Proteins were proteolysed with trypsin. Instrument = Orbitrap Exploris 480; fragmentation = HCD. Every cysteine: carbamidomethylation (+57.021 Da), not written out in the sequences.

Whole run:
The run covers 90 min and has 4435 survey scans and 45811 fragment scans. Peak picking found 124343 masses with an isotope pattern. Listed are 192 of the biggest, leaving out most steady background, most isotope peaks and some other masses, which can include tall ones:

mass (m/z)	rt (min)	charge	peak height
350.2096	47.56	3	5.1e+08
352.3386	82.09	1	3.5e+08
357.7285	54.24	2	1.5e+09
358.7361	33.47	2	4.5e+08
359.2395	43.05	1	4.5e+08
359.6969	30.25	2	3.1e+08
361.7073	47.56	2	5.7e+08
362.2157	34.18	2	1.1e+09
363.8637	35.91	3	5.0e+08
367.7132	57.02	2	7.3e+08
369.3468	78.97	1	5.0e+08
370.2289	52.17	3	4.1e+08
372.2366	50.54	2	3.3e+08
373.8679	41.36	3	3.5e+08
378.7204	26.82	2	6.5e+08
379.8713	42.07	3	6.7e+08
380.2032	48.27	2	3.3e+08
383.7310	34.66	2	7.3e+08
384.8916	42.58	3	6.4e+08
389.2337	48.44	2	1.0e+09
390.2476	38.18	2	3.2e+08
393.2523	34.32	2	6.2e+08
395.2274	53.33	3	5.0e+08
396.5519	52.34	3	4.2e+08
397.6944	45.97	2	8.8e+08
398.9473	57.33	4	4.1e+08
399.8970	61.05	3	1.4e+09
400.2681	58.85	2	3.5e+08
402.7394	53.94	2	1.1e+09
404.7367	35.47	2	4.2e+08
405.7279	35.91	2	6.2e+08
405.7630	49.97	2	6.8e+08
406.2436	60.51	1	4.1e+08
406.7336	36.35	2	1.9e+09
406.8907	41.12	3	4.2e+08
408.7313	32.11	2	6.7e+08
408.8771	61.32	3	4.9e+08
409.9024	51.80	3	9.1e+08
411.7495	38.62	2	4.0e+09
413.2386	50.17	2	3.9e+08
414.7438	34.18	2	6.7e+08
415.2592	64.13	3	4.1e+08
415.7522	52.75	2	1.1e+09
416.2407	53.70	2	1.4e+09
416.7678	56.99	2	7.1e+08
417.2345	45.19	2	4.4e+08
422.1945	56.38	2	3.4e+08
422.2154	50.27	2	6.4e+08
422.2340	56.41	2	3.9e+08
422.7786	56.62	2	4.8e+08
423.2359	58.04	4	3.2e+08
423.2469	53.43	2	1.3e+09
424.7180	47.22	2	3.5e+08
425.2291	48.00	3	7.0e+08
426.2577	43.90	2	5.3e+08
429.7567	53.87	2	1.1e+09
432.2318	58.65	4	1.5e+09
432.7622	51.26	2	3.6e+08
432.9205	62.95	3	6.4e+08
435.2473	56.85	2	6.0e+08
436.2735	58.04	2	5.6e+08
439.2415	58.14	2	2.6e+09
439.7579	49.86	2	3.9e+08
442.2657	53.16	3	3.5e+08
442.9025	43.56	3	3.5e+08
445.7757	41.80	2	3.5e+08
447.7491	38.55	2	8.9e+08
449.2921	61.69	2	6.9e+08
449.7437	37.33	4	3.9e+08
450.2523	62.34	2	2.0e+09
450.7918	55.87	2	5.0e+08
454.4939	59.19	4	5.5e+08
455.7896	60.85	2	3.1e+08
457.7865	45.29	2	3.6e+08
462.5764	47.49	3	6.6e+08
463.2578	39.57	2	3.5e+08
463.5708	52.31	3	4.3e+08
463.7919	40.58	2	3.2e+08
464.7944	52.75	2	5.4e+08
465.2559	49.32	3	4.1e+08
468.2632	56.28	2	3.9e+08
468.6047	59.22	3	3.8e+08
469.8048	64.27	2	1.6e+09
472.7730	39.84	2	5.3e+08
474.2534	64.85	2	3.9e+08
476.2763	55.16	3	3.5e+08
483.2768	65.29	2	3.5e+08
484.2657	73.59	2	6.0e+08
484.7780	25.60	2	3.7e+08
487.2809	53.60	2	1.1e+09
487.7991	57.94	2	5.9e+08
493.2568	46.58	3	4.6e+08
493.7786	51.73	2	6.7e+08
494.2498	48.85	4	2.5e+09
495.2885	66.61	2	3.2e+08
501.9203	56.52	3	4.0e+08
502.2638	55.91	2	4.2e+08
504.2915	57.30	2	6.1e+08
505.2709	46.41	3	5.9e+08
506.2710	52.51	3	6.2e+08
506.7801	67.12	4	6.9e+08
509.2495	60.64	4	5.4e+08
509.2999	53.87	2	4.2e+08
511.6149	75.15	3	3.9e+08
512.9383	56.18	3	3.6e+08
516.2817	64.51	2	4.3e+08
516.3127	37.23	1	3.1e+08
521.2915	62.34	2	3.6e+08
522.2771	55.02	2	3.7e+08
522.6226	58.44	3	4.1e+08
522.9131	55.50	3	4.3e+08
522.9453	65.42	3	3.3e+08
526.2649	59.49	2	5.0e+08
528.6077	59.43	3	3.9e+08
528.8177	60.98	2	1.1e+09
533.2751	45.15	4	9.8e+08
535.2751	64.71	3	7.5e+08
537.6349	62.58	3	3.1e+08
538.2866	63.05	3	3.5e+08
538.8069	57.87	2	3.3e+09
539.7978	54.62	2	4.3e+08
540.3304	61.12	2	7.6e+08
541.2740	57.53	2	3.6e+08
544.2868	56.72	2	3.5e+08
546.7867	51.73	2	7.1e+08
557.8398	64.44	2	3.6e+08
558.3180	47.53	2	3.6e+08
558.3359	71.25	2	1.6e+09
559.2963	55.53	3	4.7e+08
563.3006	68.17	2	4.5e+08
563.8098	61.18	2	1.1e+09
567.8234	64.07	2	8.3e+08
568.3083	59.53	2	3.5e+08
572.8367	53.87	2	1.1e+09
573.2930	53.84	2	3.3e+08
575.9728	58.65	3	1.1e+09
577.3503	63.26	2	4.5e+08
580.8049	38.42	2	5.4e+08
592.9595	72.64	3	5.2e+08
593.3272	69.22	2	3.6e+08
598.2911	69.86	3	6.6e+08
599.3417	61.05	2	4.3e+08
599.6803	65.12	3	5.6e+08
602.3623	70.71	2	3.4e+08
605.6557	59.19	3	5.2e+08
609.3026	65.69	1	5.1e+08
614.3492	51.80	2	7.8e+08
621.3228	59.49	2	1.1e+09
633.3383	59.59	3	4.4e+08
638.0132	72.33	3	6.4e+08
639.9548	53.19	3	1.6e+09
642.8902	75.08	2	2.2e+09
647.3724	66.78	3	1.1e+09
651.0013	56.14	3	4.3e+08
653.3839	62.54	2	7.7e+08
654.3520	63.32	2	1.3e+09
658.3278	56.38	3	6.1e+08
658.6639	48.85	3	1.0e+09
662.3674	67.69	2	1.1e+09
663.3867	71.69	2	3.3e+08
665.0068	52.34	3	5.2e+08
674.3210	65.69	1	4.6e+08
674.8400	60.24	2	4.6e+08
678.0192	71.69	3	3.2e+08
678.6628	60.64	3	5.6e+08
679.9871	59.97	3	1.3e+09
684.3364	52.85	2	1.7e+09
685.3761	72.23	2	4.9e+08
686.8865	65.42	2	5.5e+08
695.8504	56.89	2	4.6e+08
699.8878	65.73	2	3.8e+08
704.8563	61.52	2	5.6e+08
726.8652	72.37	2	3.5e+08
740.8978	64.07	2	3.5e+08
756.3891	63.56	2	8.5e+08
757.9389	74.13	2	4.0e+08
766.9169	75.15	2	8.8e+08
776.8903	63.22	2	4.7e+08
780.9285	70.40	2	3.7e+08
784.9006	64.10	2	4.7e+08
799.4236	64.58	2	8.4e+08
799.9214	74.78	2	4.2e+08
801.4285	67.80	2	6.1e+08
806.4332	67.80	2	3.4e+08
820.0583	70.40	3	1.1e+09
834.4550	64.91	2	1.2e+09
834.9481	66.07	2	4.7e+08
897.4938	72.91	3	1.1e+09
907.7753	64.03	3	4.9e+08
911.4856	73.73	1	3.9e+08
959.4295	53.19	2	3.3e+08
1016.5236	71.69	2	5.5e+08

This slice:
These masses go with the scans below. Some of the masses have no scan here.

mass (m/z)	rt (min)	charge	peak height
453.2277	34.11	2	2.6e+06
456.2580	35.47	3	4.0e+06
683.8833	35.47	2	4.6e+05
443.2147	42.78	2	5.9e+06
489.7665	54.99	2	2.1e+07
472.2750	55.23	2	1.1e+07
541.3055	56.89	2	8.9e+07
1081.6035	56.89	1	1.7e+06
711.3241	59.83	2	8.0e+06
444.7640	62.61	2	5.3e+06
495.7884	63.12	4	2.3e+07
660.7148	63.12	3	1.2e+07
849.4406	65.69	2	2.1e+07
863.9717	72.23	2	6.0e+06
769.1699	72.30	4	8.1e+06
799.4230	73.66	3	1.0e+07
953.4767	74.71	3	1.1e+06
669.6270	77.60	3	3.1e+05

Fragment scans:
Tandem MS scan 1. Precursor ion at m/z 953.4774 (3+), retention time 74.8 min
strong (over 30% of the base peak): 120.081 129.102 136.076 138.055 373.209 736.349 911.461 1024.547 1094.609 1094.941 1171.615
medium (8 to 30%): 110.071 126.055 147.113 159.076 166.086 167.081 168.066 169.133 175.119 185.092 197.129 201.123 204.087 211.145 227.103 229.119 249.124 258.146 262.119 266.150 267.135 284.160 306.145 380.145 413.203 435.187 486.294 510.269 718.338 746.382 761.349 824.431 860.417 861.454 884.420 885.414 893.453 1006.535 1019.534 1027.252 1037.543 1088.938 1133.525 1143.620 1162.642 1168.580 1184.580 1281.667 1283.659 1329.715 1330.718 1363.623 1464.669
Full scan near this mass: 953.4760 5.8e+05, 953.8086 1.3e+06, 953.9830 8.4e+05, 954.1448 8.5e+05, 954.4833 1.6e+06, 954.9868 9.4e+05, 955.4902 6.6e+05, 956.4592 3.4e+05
Leading candidate: SALQHAASISAMLLTTECLVCDLPEK
Est. probability: 90%
Peak labels: y_1+ at 147.113, y_3+ at 373.209, y_4+ at 486.294, y_6+ at 761.349, y_7+ at 860.417, y_9+ at 1133.525, y_11+ at 1363.623, y_12+ at 1464.669, b_2+ at 159.076, b_11+ at 1037.543, b_12+ at 1168.580, b_13+ at 1281.667, y_1-H2O+ at 129.102, y_2-H2O+ at 258.146, b_9-H2O+ at 861.454, b_11-H2O+ at 1019.534, b_11-H2O++ at 510.269, imm. H at 110.071

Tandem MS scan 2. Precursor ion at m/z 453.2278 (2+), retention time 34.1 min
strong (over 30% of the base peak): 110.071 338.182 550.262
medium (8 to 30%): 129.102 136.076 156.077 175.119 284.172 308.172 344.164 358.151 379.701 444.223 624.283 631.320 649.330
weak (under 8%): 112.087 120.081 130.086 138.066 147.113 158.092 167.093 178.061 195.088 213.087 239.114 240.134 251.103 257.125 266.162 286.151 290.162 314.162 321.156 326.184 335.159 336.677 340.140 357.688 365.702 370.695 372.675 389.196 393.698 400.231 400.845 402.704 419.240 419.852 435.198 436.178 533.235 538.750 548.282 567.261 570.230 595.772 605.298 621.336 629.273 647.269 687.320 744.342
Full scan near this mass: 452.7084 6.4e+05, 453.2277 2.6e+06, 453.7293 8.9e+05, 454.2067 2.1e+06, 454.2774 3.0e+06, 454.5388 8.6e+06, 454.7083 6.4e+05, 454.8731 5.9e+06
Leading candidate: unassigned

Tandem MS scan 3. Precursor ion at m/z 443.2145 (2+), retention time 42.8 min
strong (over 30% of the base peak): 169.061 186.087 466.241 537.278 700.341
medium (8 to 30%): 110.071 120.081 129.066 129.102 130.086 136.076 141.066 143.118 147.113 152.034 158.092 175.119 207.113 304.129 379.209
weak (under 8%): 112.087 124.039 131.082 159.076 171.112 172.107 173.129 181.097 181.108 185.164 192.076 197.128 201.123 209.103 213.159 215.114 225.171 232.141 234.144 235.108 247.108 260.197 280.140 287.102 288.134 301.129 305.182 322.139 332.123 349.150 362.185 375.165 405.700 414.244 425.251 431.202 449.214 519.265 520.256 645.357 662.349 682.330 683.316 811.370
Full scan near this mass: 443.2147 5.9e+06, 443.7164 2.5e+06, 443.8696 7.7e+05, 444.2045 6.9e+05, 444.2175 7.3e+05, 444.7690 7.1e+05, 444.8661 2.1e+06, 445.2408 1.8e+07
Leading candidate: GQYASFGR
Est. probability: 99%
Peak labels: y_1+ at 175.119, y_2+ at 232.141, y_3+ at 379.209, y_4+ at 466.241, y_5+ at 537.278, y_6+ at 700.341, b_2+ at 186.087, b_3+ at 349.150, y_2-NH3+ at 215.114, y_3-NH3+ at 362.185, y_4-NH3+ at 449.214, y_5-H2O+ at 519.265, y_5-NH3+ at 520.256, y_6-H2O+ at 682.330, y_6-NH3+ at 683.316, y_7-NH3+ at 811.370, y_7-H2O++ at 405.700, b_2-NH3+ at 169.061, b_3-NH3+ at 332.123, a_2+ at 158.092, AS-CO internal at 131.082, AS-H2O internal at 141.066, AS internal at 159.076, YA-CO internal at 207.113, YA internal at 235.108, YAS-H2O internal at 304.129, YAS internal at 322.139, imm. R-NH3 at 112.087, imm. F at 120.081, imm. Y at 136.076

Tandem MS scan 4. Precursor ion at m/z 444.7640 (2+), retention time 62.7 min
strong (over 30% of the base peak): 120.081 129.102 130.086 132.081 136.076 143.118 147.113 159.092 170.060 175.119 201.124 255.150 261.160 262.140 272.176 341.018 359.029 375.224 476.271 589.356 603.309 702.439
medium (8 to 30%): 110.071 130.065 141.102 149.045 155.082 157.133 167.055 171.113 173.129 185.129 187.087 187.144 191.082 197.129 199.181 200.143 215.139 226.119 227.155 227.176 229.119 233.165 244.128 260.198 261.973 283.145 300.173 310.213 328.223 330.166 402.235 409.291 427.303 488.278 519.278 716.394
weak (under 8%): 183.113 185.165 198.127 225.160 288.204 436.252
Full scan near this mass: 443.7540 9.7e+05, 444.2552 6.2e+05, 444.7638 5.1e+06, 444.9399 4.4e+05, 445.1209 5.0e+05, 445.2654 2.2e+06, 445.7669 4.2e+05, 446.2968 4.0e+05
Leading candidate: WIITLDK
Est. probability: 98%
Peak labels: y_1+ at 147.113, y_2+ at 262.140, y_3+ at 375.224, y_4+ at 476.271, y_5+ at 589.356, y_6+ at 702.439, b_2+ at 300.173, y_1-H2O+ at 129.102, y_1-NH3+ at 130.086, y_2-H2O+ at 244.128, a_2+ at 272.176, prec-NH3++ at 436.252, IIT-H2O internal at 310.213, IIT internal at 328.223, TLD internal at 330.166, imm. W at 159.092

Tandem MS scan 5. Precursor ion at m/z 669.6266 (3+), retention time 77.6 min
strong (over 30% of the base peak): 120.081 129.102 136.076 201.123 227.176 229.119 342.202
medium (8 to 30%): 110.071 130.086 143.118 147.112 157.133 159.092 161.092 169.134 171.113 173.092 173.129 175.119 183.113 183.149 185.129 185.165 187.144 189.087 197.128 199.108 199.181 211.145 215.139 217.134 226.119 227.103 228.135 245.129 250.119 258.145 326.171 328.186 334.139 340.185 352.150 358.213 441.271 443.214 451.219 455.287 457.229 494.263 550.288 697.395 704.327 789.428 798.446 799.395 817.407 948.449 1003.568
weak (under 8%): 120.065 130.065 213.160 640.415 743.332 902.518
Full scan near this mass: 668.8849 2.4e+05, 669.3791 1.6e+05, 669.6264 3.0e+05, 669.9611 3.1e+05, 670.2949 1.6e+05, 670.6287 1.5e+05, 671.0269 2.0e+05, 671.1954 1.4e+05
Leading candidate: not identified
Some peaks fit a peptide that may have been co-isolated: TSYVVPEILTLDLATLEK/3 at m/z 669.05, with y_1+ at 147.112, b_2+ at 189.087, b_3+ at 352.150, b_4+ at 451.219, b_5+ at 550.288, y_8+ at 902.518, y_9+ at 1003.568

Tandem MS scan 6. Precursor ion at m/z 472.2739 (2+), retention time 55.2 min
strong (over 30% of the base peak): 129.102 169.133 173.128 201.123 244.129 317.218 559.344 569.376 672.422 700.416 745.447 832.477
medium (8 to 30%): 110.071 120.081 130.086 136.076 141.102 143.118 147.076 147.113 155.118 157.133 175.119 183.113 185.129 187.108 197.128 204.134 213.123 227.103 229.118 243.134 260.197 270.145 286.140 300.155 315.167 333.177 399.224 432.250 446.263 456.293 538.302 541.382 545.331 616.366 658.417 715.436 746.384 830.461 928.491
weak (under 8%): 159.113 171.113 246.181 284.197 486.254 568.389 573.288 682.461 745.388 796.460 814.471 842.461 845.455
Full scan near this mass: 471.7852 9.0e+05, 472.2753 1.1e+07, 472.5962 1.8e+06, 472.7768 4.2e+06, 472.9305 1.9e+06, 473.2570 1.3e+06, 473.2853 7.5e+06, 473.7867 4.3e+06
Leading candidate: LDVALVEGK
Est. probability: 90%
Peak labels: y_1+ at 147.113, y_2+ at 204.134, y_3+ at 333.177, y_4+ at 432.250, y_5+ at 545.331, y_6+ at 616.366, y_7+ at 715.436, y_8+ at 830.461, b_2+ at 229.118, b_4+ at 399.224, y_1-H2O+ at 129.102, y_1-NH3+ at 130.086, y_2-NH3+ at 187.108, y_3-H2O+ at 315.167, a_2+ at 201.123

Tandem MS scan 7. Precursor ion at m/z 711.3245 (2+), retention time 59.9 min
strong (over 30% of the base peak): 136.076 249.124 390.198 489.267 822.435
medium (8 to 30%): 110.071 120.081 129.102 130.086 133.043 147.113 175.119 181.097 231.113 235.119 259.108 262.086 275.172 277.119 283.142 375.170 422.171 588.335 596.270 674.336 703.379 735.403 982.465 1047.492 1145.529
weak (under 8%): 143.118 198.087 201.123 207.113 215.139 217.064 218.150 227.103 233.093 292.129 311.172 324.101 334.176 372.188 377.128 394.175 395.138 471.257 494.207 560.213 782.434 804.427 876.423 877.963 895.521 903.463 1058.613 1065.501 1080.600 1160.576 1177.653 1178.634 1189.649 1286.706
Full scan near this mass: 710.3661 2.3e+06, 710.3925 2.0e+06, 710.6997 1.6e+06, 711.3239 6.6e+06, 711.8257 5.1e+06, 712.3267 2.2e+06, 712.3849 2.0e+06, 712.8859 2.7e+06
Leading candidate: EFYCSFVVN(+0.98)GAK
Est. probability: 99%
Peak labels: y_1+ at 147.113, y_2+ at 218.150, y_3+ at 275.172, y_4+ at 390.198, y_5+ at 489.267, y_6+ at 588.335, y_7+ at 735.403, y_8+ at 822.435, y_9+ at 982.465, y_10+ at 1145.529, b_2+ at 277.119, y_1-H2O+ at 129.102, y_1-NH3+ at 130.086, y_2-NH3+ at 201.123, y_4-H2O+ at 372.188, y_8-H2O+ at 804.427, b_2-H2O+ at 259.108, b_3-H2O+ at 422.171, a_2+ at 249.124, YC internal at 324.101, SFV internal at 334.176, CSF-H2O internal at 377.128, CSF internal at 395.138, CSFV internal at 494.207, imm. F at 120.081, imm. C(cam) at 133.043, imm. Y at 136.076

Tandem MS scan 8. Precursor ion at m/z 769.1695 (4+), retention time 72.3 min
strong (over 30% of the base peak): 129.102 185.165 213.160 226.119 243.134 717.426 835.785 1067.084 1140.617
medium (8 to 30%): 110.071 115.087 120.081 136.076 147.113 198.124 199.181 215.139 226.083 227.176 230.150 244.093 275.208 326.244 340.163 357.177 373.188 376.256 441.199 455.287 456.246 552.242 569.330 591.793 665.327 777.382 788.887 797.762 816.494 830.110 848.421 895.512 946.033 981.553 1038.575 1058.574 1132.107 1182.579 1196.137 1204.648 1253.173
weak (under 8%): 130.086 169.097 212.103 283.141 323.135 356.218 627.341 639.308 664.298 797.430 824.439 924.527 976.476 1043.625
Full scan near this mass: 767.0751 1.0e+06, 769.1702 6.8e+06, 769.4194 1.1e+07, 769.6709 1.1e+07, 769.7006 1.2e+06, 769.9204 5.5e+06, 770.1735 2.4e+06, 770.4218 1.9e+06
Leading candidate: VLIENPQFGNATGFRIMAANLVNNITKK
Est. probability: 99%
Peak labels: y_1+ at 147.113, y_2+ at 275.208, y_3+ at 376.256, y_6+ at 717.426, y_7+ at 816.494, y_9+ at 1043.625, y_16++ at 895.512, y_17++ at 946.033, y_18++ at 981.553, y_19++ at 1038.575, y_20++ at 1067.084, y_21++ at 1140.617, y_22++ at 1204.648, y_23++ at 1253.173, y_23+++ at 835.785, b_2+ at 213.160, b_3+ at 326.244, b_4+ at 455.287, b_5+ at 569.330, y_1-H2O+ at 129.102, y_1-NH3+ at 130.086, y_20-NH3++ at 1058.574, y_21-NH3++ at 1132.107, y_22-NH3++ at 1196.137, a_2+ at 185.165, PQ-CO internal at 198.124, LI-CO internal at 199.181, NP internal at 212.103, IT internal at 215.139, EN-H2O internal at 226.083, PQ internal at 226.119, LI internal at 227.176, TK internal at 230.150, IE internal at 243.134, EN internal at 244.093, NPQ internal at 340.163, LIE internal at 356.218, IEN internal at 357.177, PQF internal at 373.188, imm. F at 120.081

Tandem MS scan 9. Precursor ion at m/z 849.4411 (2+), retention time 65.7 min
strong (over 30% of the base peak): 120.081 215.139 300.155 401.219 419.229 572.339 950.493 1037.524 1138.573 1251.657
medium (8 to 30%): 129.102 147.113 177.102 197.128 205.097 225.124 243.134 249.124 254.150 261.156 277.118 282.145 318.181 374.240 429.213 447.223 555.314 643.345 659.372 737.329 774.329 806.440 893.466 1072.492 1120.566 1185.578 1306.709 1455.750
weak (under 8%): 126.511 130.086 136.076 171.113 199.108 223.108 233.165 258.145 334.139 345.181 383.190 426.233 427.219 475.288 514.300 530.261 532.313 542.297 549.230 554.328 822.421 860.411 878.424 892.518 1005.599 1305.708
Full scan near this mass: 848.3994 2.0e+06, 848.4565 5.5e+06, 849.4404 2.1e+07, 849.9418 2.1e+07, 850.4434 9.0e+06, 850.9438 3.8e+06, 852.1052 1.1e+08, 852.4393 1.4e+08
Leading candidate: EIGFITSGSFSPTLNK
Est. probability: 99%
Peak labels: y_1+ at 147.113, y_2+ at 261.156, y_3+ at 374.240, y_4+ at 475.288, y_5+ at 572.339, y_6+ at 659.372, y_7+ at 806.440, y_8+ at 893.466, y_9+ at 950.493, y_10+ at 1037.524, y_11+ at 1138.573, y_12+ at 1251.657, y_14+ at 1455.750, b_2+ at 243.134, b_3+ at 300.155, b_4+ at 447.223, y_1-H2O+ at 129.102, y_1-NH3+ at 130.086, y_5-H2O+ at 554.328, y_5-NH3+ at 555.314, y_11-H2O+ at 1120.566, b_2-H2O+ at 225.124, b_3-H2O+ at 282.145, b_4-H2O+ at 429.213, b_5-H2O+ at 542.297, b_6-H2O+ at 643.345, a_2+ at 215.139, a_4+ at 419.229, IG internal at 171.113, GF-CO internal at 177.102, PT internal at 199.108, GF internal at 205.097, IGF internal at 318.181, PTLN internal at 426.233, imm. F at 120.081

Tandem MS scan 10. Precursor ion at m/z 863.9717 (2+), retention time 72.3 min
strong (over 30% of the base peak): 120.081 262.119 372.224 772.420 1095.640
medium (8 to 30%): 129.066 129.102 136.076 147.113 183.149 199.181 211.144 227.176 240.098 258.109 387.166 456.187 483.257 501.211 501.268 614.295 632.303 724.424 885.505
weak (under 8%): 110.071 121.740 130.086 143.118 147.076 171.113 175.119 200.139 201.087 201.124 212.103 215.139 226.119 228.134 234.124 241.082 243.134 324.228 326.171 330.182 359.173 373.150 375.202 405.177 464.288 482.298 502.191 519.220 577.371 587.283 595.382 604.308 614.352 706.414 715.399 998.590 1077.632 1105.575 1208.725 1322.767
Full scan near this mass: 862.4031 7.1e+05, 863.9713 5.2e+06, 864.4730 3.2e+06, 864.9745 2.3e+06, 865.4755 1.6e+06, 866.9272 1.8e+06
Leading candidate: EQFNLPLIGTIEPGAK
Est. probability: 99%
Peak labels: y_1+ at 147.113, y_4+ at 372.224, y_5+ at 501.268, y_6+ at 614.352, y_7+ at 715.399, y_8+ at 772.420, y_9+ at 885.505, y_10+ at 998.590, y_11+ at 1095.640, y_12+ at 1208.725, y_13+ at 1322.767, b_2+ at 258.109, b_3+ at 405.177, b_4+ at 519.220, b_5+ at 632.303, y_1-H2O+ at 129.102, y_1-NH3+ at 130.086, y_2-H2O+ at 200.139, y_2-NH3+ at 201.124, y_5-H2O+ at 483.257, y_11-H2O+ at 1077.632, b_2-H2O+ at 240.098, b_2-NH3+ at 241.082, b_3-H2O+ at 387.166, b_4-H2O+ at 501.211, b_4-NH3+ at 502.191, b_5-H2O+ at 614.295, a_5+ at 604.308, GA internal at 129.066, IG-CO internal at 143.118, IG internal at 171.113, LP-CO internal at 183.149, LI-CO internal at 199.181, LP internal at 211.144, TI internal at 215.139, PGA internal at 226.119, LI internal at 227.176, NL internal at 228.134, FN-CO internal at 234.124, IE internal at 243.134, FN internal at 262.119, LPL internal at 324.228, FNL internal at 375.202, PLIGT internal at 482.298, PLIGTI internal at 595.382, imm. F at 120.081

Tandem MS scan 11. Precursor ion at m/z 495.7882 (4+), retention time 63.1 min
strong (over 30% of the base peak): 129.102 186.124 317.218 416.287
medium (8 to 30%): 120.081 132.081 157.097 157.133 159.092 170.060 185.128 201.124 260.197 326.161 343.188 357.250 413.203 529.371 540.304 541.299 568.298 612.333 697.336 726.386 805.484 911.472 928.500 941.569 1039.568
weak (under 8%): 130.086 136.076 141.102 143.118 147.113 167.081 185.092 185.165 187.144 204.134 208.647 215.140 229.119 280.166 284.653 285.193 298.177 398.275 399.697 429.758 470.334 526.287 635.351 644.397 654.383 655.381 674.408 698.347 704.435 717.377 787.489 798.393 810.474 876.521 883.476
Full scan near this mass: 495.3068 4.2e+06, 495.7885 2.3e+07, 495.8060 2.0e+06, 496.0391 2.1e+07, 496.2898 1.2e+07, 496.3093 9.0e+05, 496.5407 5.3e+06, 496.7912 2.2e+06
Leading candidate: WRPGAETLKPSLDLVGKL
Est. probability: 99%
Peak labels: y_2+ at 260.197, y_3+ at 317.218, y_4+ at 416.287, y_4++ at 208.647, y_5+ at 529.371, y_6+ at 644.397, y_9+ at 941.569, b_2+ at 343.188, b_5+ at 568.298, b_5++ at 284.653, b_6+ at 697.336, b_7+ at 798.393, b_7++ at 399.697, b_8+ at 911.472, b_9+ at 1039.568, b_11++ at 612.333, b_13++ at 726.386, y_4-H2O+ at 398.275, y_16-H2O++ at 810.474, b_2-NH3+ at 326.161, b_13-H2O++ at 717.377, a_5+ at 540.304, a_8+ at 883.476, PSL-H2O internal at 280.166, VGK internal at 285.193, PSL internal at 298.177, PSLD internal at 413.203, PSLDL internal at 526.287, imm. W at 159.092

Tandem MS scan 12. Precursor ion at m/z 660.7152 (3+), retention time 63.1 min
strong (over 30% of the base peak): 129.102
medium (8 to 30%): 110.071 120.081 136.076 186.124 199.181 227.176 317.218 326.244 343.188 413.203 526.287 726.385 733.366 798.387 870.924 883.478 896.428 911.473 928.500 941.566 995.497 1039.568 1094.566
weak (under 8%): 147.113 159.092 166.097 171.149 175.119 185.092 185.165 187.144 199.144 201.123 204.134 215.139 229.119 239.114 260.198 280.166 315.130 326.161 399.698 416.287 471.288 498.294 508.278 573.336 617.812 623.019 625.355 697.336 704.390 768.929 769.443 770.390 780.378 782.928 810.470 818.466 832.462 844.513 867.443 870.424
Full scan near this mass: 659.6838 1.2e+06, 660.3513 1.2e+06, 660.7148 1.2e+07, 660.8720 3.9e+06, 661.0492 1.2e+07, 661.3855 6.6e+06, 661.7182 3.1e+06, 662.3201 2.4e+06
Same neutral mass as scan 11, at another charge and at about the same time. Shared peaks include that scan's b_7++, b_8+, b_9+, b_13++, y_2+, y_3+, y_4+ and y_9+.
Leading candidate: WRPGAETLKPSLDLVGKL
Est. probability: 99%
Peak labels: y_2+ at 260.198, y_3+ at 317.218, y_4+ at 416.287, y_8+ at 844.513, y_9+ at 941.566, y_9++ at 471.288, b_2+ at 343.188, b_6+ at 697.336, b_7+ at 798.387, b_7++ at 399.698, b_8+ at 911.473, b_9+ at 1039.568, b_13++ at 726.385, b_14++ at 782.928, b_15++ at 832.462, y_16-H2O++ at 810.470, b_2-NH3+ at 326.161, b_7-H2O+ at 780.378, a_7+ at 770.390, a_8+ at 883.478, PSLD internal at 413.203, PSLDL internal at 526.287, PSLDLV internal at 625.355, imm. W at 159.092
Looks chimeric with: LIVVYCEVGLR/2 at m/z 660.87, with y_1+ at 175.119, b_2+ at 227.176, b_3+ at 326.244, y_5+ at 573.336, y_6+ at 733.366, y_7+ at 896.428, y_8+ at 995.497, y_9+ at 1094.566

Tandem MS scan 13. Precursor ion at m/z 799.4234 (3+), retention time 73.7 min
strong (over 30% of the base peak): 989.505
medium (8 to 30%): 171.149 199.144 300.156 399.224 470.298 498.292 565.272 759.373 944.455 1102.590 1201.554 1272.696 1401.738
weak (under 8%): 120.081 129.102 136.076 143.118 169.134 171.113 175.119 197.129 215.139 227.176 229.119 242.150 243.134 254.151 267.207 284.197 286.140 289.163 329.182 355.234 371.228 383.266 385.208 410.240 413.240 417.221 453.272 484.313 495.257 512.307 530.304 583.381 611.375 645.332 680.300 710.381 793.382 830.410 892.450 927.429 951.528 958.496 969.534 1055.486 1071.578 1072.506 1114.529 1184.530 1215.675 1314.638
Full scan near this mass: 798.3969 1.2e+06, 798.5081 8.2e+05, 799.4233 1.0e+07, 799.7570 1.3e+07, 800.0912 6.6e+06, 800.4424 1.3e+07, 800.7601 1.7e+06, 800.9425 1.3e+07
Leading candidate: GLGTVGSGVIQILEQNANDIQNR
Est. probability: 99%
Peak labels: y_1+ at 175.119, y_2+ at 289.163, y_3+ at 417.221, y_4+ at 530.304, y_5+ at 645.332, y_6+ at 759.373, y_7+ at 830.410, y_8+ at 944.455, y_9+ at 1072.506, y_10+ at 1201.554, y_11+ at 1314.638, b_2+ at 171.113, b_4+ at 329.182, b_11+ at 969.534, y_8-NH3+ at 927.429, y_9-NH3+ at 1055.486, y_10-NH3+ at 1184.530, b_5-H2O+ at 410.240, b_9-H2O+ at 710.381, b_11-H2O+ at 951.528, a_2+ at 143.118, IQI internal at 355.234, LGTV internal at 371.228

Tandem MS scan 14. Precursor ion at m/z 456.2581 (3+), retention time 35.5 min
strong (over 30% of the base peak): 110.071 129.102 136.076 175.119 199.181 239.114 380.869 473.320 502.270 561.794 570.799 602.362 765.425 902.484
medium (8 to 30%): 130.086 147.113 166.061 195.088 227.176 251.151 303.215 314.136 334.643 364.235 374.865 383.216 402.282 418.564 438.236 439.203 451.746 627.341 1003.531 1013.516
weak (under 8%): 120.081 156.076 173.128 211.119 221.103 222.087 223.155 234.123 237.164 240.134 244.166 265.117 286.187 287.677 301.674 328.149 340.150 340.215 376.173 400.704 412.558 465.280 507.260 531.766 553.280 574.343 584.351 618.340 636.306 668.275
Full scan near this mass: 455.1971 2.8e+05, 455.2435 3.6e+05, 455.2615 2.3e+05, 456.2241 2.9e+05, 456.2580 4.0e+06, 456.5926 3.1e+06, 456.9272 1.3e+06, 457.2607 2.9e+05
Leading candidate: LLHTHYEAVKR
Est. probability: 99%
Peak labels: y_1+ at 175.119, y_2+ at 303.215, y_3+ at 402.282, y_4+ at 473.320, y_4++ at 237.164, y_5+ at 602.362, y_6+ at 765.425, y_6++ at 383.216, y_7+ at 902.484, y_7++ at 451.746, y_8+ at 1003.531, y_8++ at 502.270, y_9++ at 570.799, y_9+++ at 380.869, y_10++ at 627.341, y_10+++ at 418.564, b_2+ at 227.176, b_3+ at 364.235, b_4+ at 465.280, b_5++ at 301.674, y_2-NH3+ at 286.187, y_5-H2O+ at 584.351, y_9-H2O++ at 561.794, y_10-H2O++ at 618.340, a_2+ at 199.181, HT-CO internal at 211.119, HT-H2O internal at 221.103, LH-CO internal at 223.155, HT internal at 239.114, LH internal at 251.151, HTH internal at 376.173, imm. H at 110.071, imm. Y at 136.076

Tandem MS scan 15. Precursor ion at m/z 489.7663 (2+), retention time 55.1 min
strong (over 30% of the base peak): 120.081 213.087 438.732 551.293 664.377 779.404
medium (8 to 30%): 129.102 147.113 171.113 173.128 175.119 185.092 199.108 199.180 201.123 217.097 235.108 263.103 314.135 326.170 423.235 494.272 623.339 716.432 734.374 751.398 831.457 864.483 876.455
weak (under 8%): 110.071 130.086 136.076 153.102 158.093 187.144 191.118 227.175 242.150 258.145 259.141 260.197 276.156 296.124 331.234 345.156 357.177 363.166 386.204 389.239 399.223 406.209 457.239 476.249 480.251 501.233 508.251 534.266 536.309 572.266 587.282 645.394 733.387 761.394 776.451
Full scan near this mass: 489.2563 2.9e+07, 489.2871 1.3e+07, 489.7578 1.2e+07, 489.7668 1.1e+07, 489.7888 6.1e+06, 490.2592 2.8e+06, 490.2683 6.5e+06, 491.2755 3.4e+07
Leading candidate: FDASNLAIK
Est. probability: 99%
Peak labels: y_1+ at 147.113, y_2+ at 260.197, y_3+ at 331.234, y_6+ at 645.394, y_7+ at 716.432, y_8+ at 831.457, b_2+ at 263.103, y_1-H2O+ at 129.102, y_1-NH3+ at 130.086, a_2+ at 235.108, ASNL internal at 386.204, imm. F at 120.081
Looks chimeric with: TPDLGAFTR/2 at m/z 489.26, with y_1+ at 175.119, b_2+ at 199.108, b_3+ at 314.135, y_3+ at 423.235, y_4+ at 494.272, y_5+ at 551.293, y_6+ at 664.377, y_7+ at 779.404, y_8+ at 876.455

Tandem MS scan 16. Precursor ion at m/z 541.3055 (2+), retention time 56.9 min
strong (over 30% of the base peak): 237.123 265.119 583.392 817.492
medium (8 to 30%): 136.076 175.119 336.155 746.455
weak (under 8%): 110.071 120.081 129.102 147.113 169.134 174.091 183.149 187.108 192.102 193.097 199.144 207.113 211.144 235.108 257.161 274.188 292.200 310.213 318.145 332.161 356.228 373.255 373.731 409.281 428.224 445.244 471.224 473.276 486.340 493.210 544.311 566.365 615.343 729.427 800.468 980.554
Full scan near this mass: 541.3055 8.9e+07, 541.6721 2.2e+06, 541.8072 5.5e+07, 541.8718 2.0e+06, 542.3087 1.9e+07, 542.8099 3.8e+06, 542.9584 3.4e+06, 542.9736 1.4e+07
Leading candidate: TYAYPIVVR
Est. probability: 99%
Peak labels: y_1+ at 175.119, y_2+ at 274.188, y_3+ at 373.255, y_4+ at 486.340, y_5+ at 583.392, y_5++ at 292.200, y_6+ at 746.455, y_6++ at 373.731, y_7+ at 817.492, y_8+ at 980.554, b_2+ at 265.119, b_3+ at 336.155, y_2-NH3+ at 257.161, y_3-NH3+ at 356.228, y_5-NH3+ at 566.365, y_6-NH3+ at 729.427, y_7-NH3+ at 800.468, b_3-H2O+ at 318.145, a_2+ at 237.123, PI-CO internal at 183.149, VV internal at 199.144, YA-CO internal at 207.113, PI internal at 211.144, YA internal at 235.108, PIV internal at 310.213, AYP internal at 332.161, PIVV internal at 409.281, AYPI internal at 445.244, YPIV internal at 473.276, imm. Y at 136.076

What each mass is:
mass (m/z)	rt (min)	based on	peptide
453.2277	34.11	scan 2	unknown
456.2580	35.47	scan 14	LLHTHYEAVKR
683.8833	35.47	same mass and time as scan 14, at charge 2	LLHTHYEAVKR
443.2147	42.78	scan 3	GQYASFGR
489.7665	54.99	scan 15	FDASNLAIK
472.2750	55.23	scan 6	LDVALVEGK
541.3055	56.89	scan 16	TYAYPIVVR
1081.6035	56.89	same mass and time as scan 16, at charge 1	TYAYPIVVR
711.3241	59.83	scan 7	EFYCSFVVN(+0.98)GAK
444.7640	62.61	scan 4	WIITLDK
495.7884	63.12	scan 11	WRPGAETLKPSLDLVGKL
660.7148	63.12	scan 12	WRPGAETLKPSLDLVGKL
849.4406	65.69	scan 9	EIGFITSGSFSPTLNK
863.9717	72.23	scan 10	EQFNLPLIGTIEPGAK
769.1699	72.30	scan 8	VLIENPQFGNATGFRIMAANLVNNITKK
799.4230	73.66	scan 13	GLGTVGSGVIQILEQNANDIQNR
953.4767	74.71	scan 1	SALQHAASISAMLLTTECLVCDLPEK
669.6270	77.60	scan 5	unknown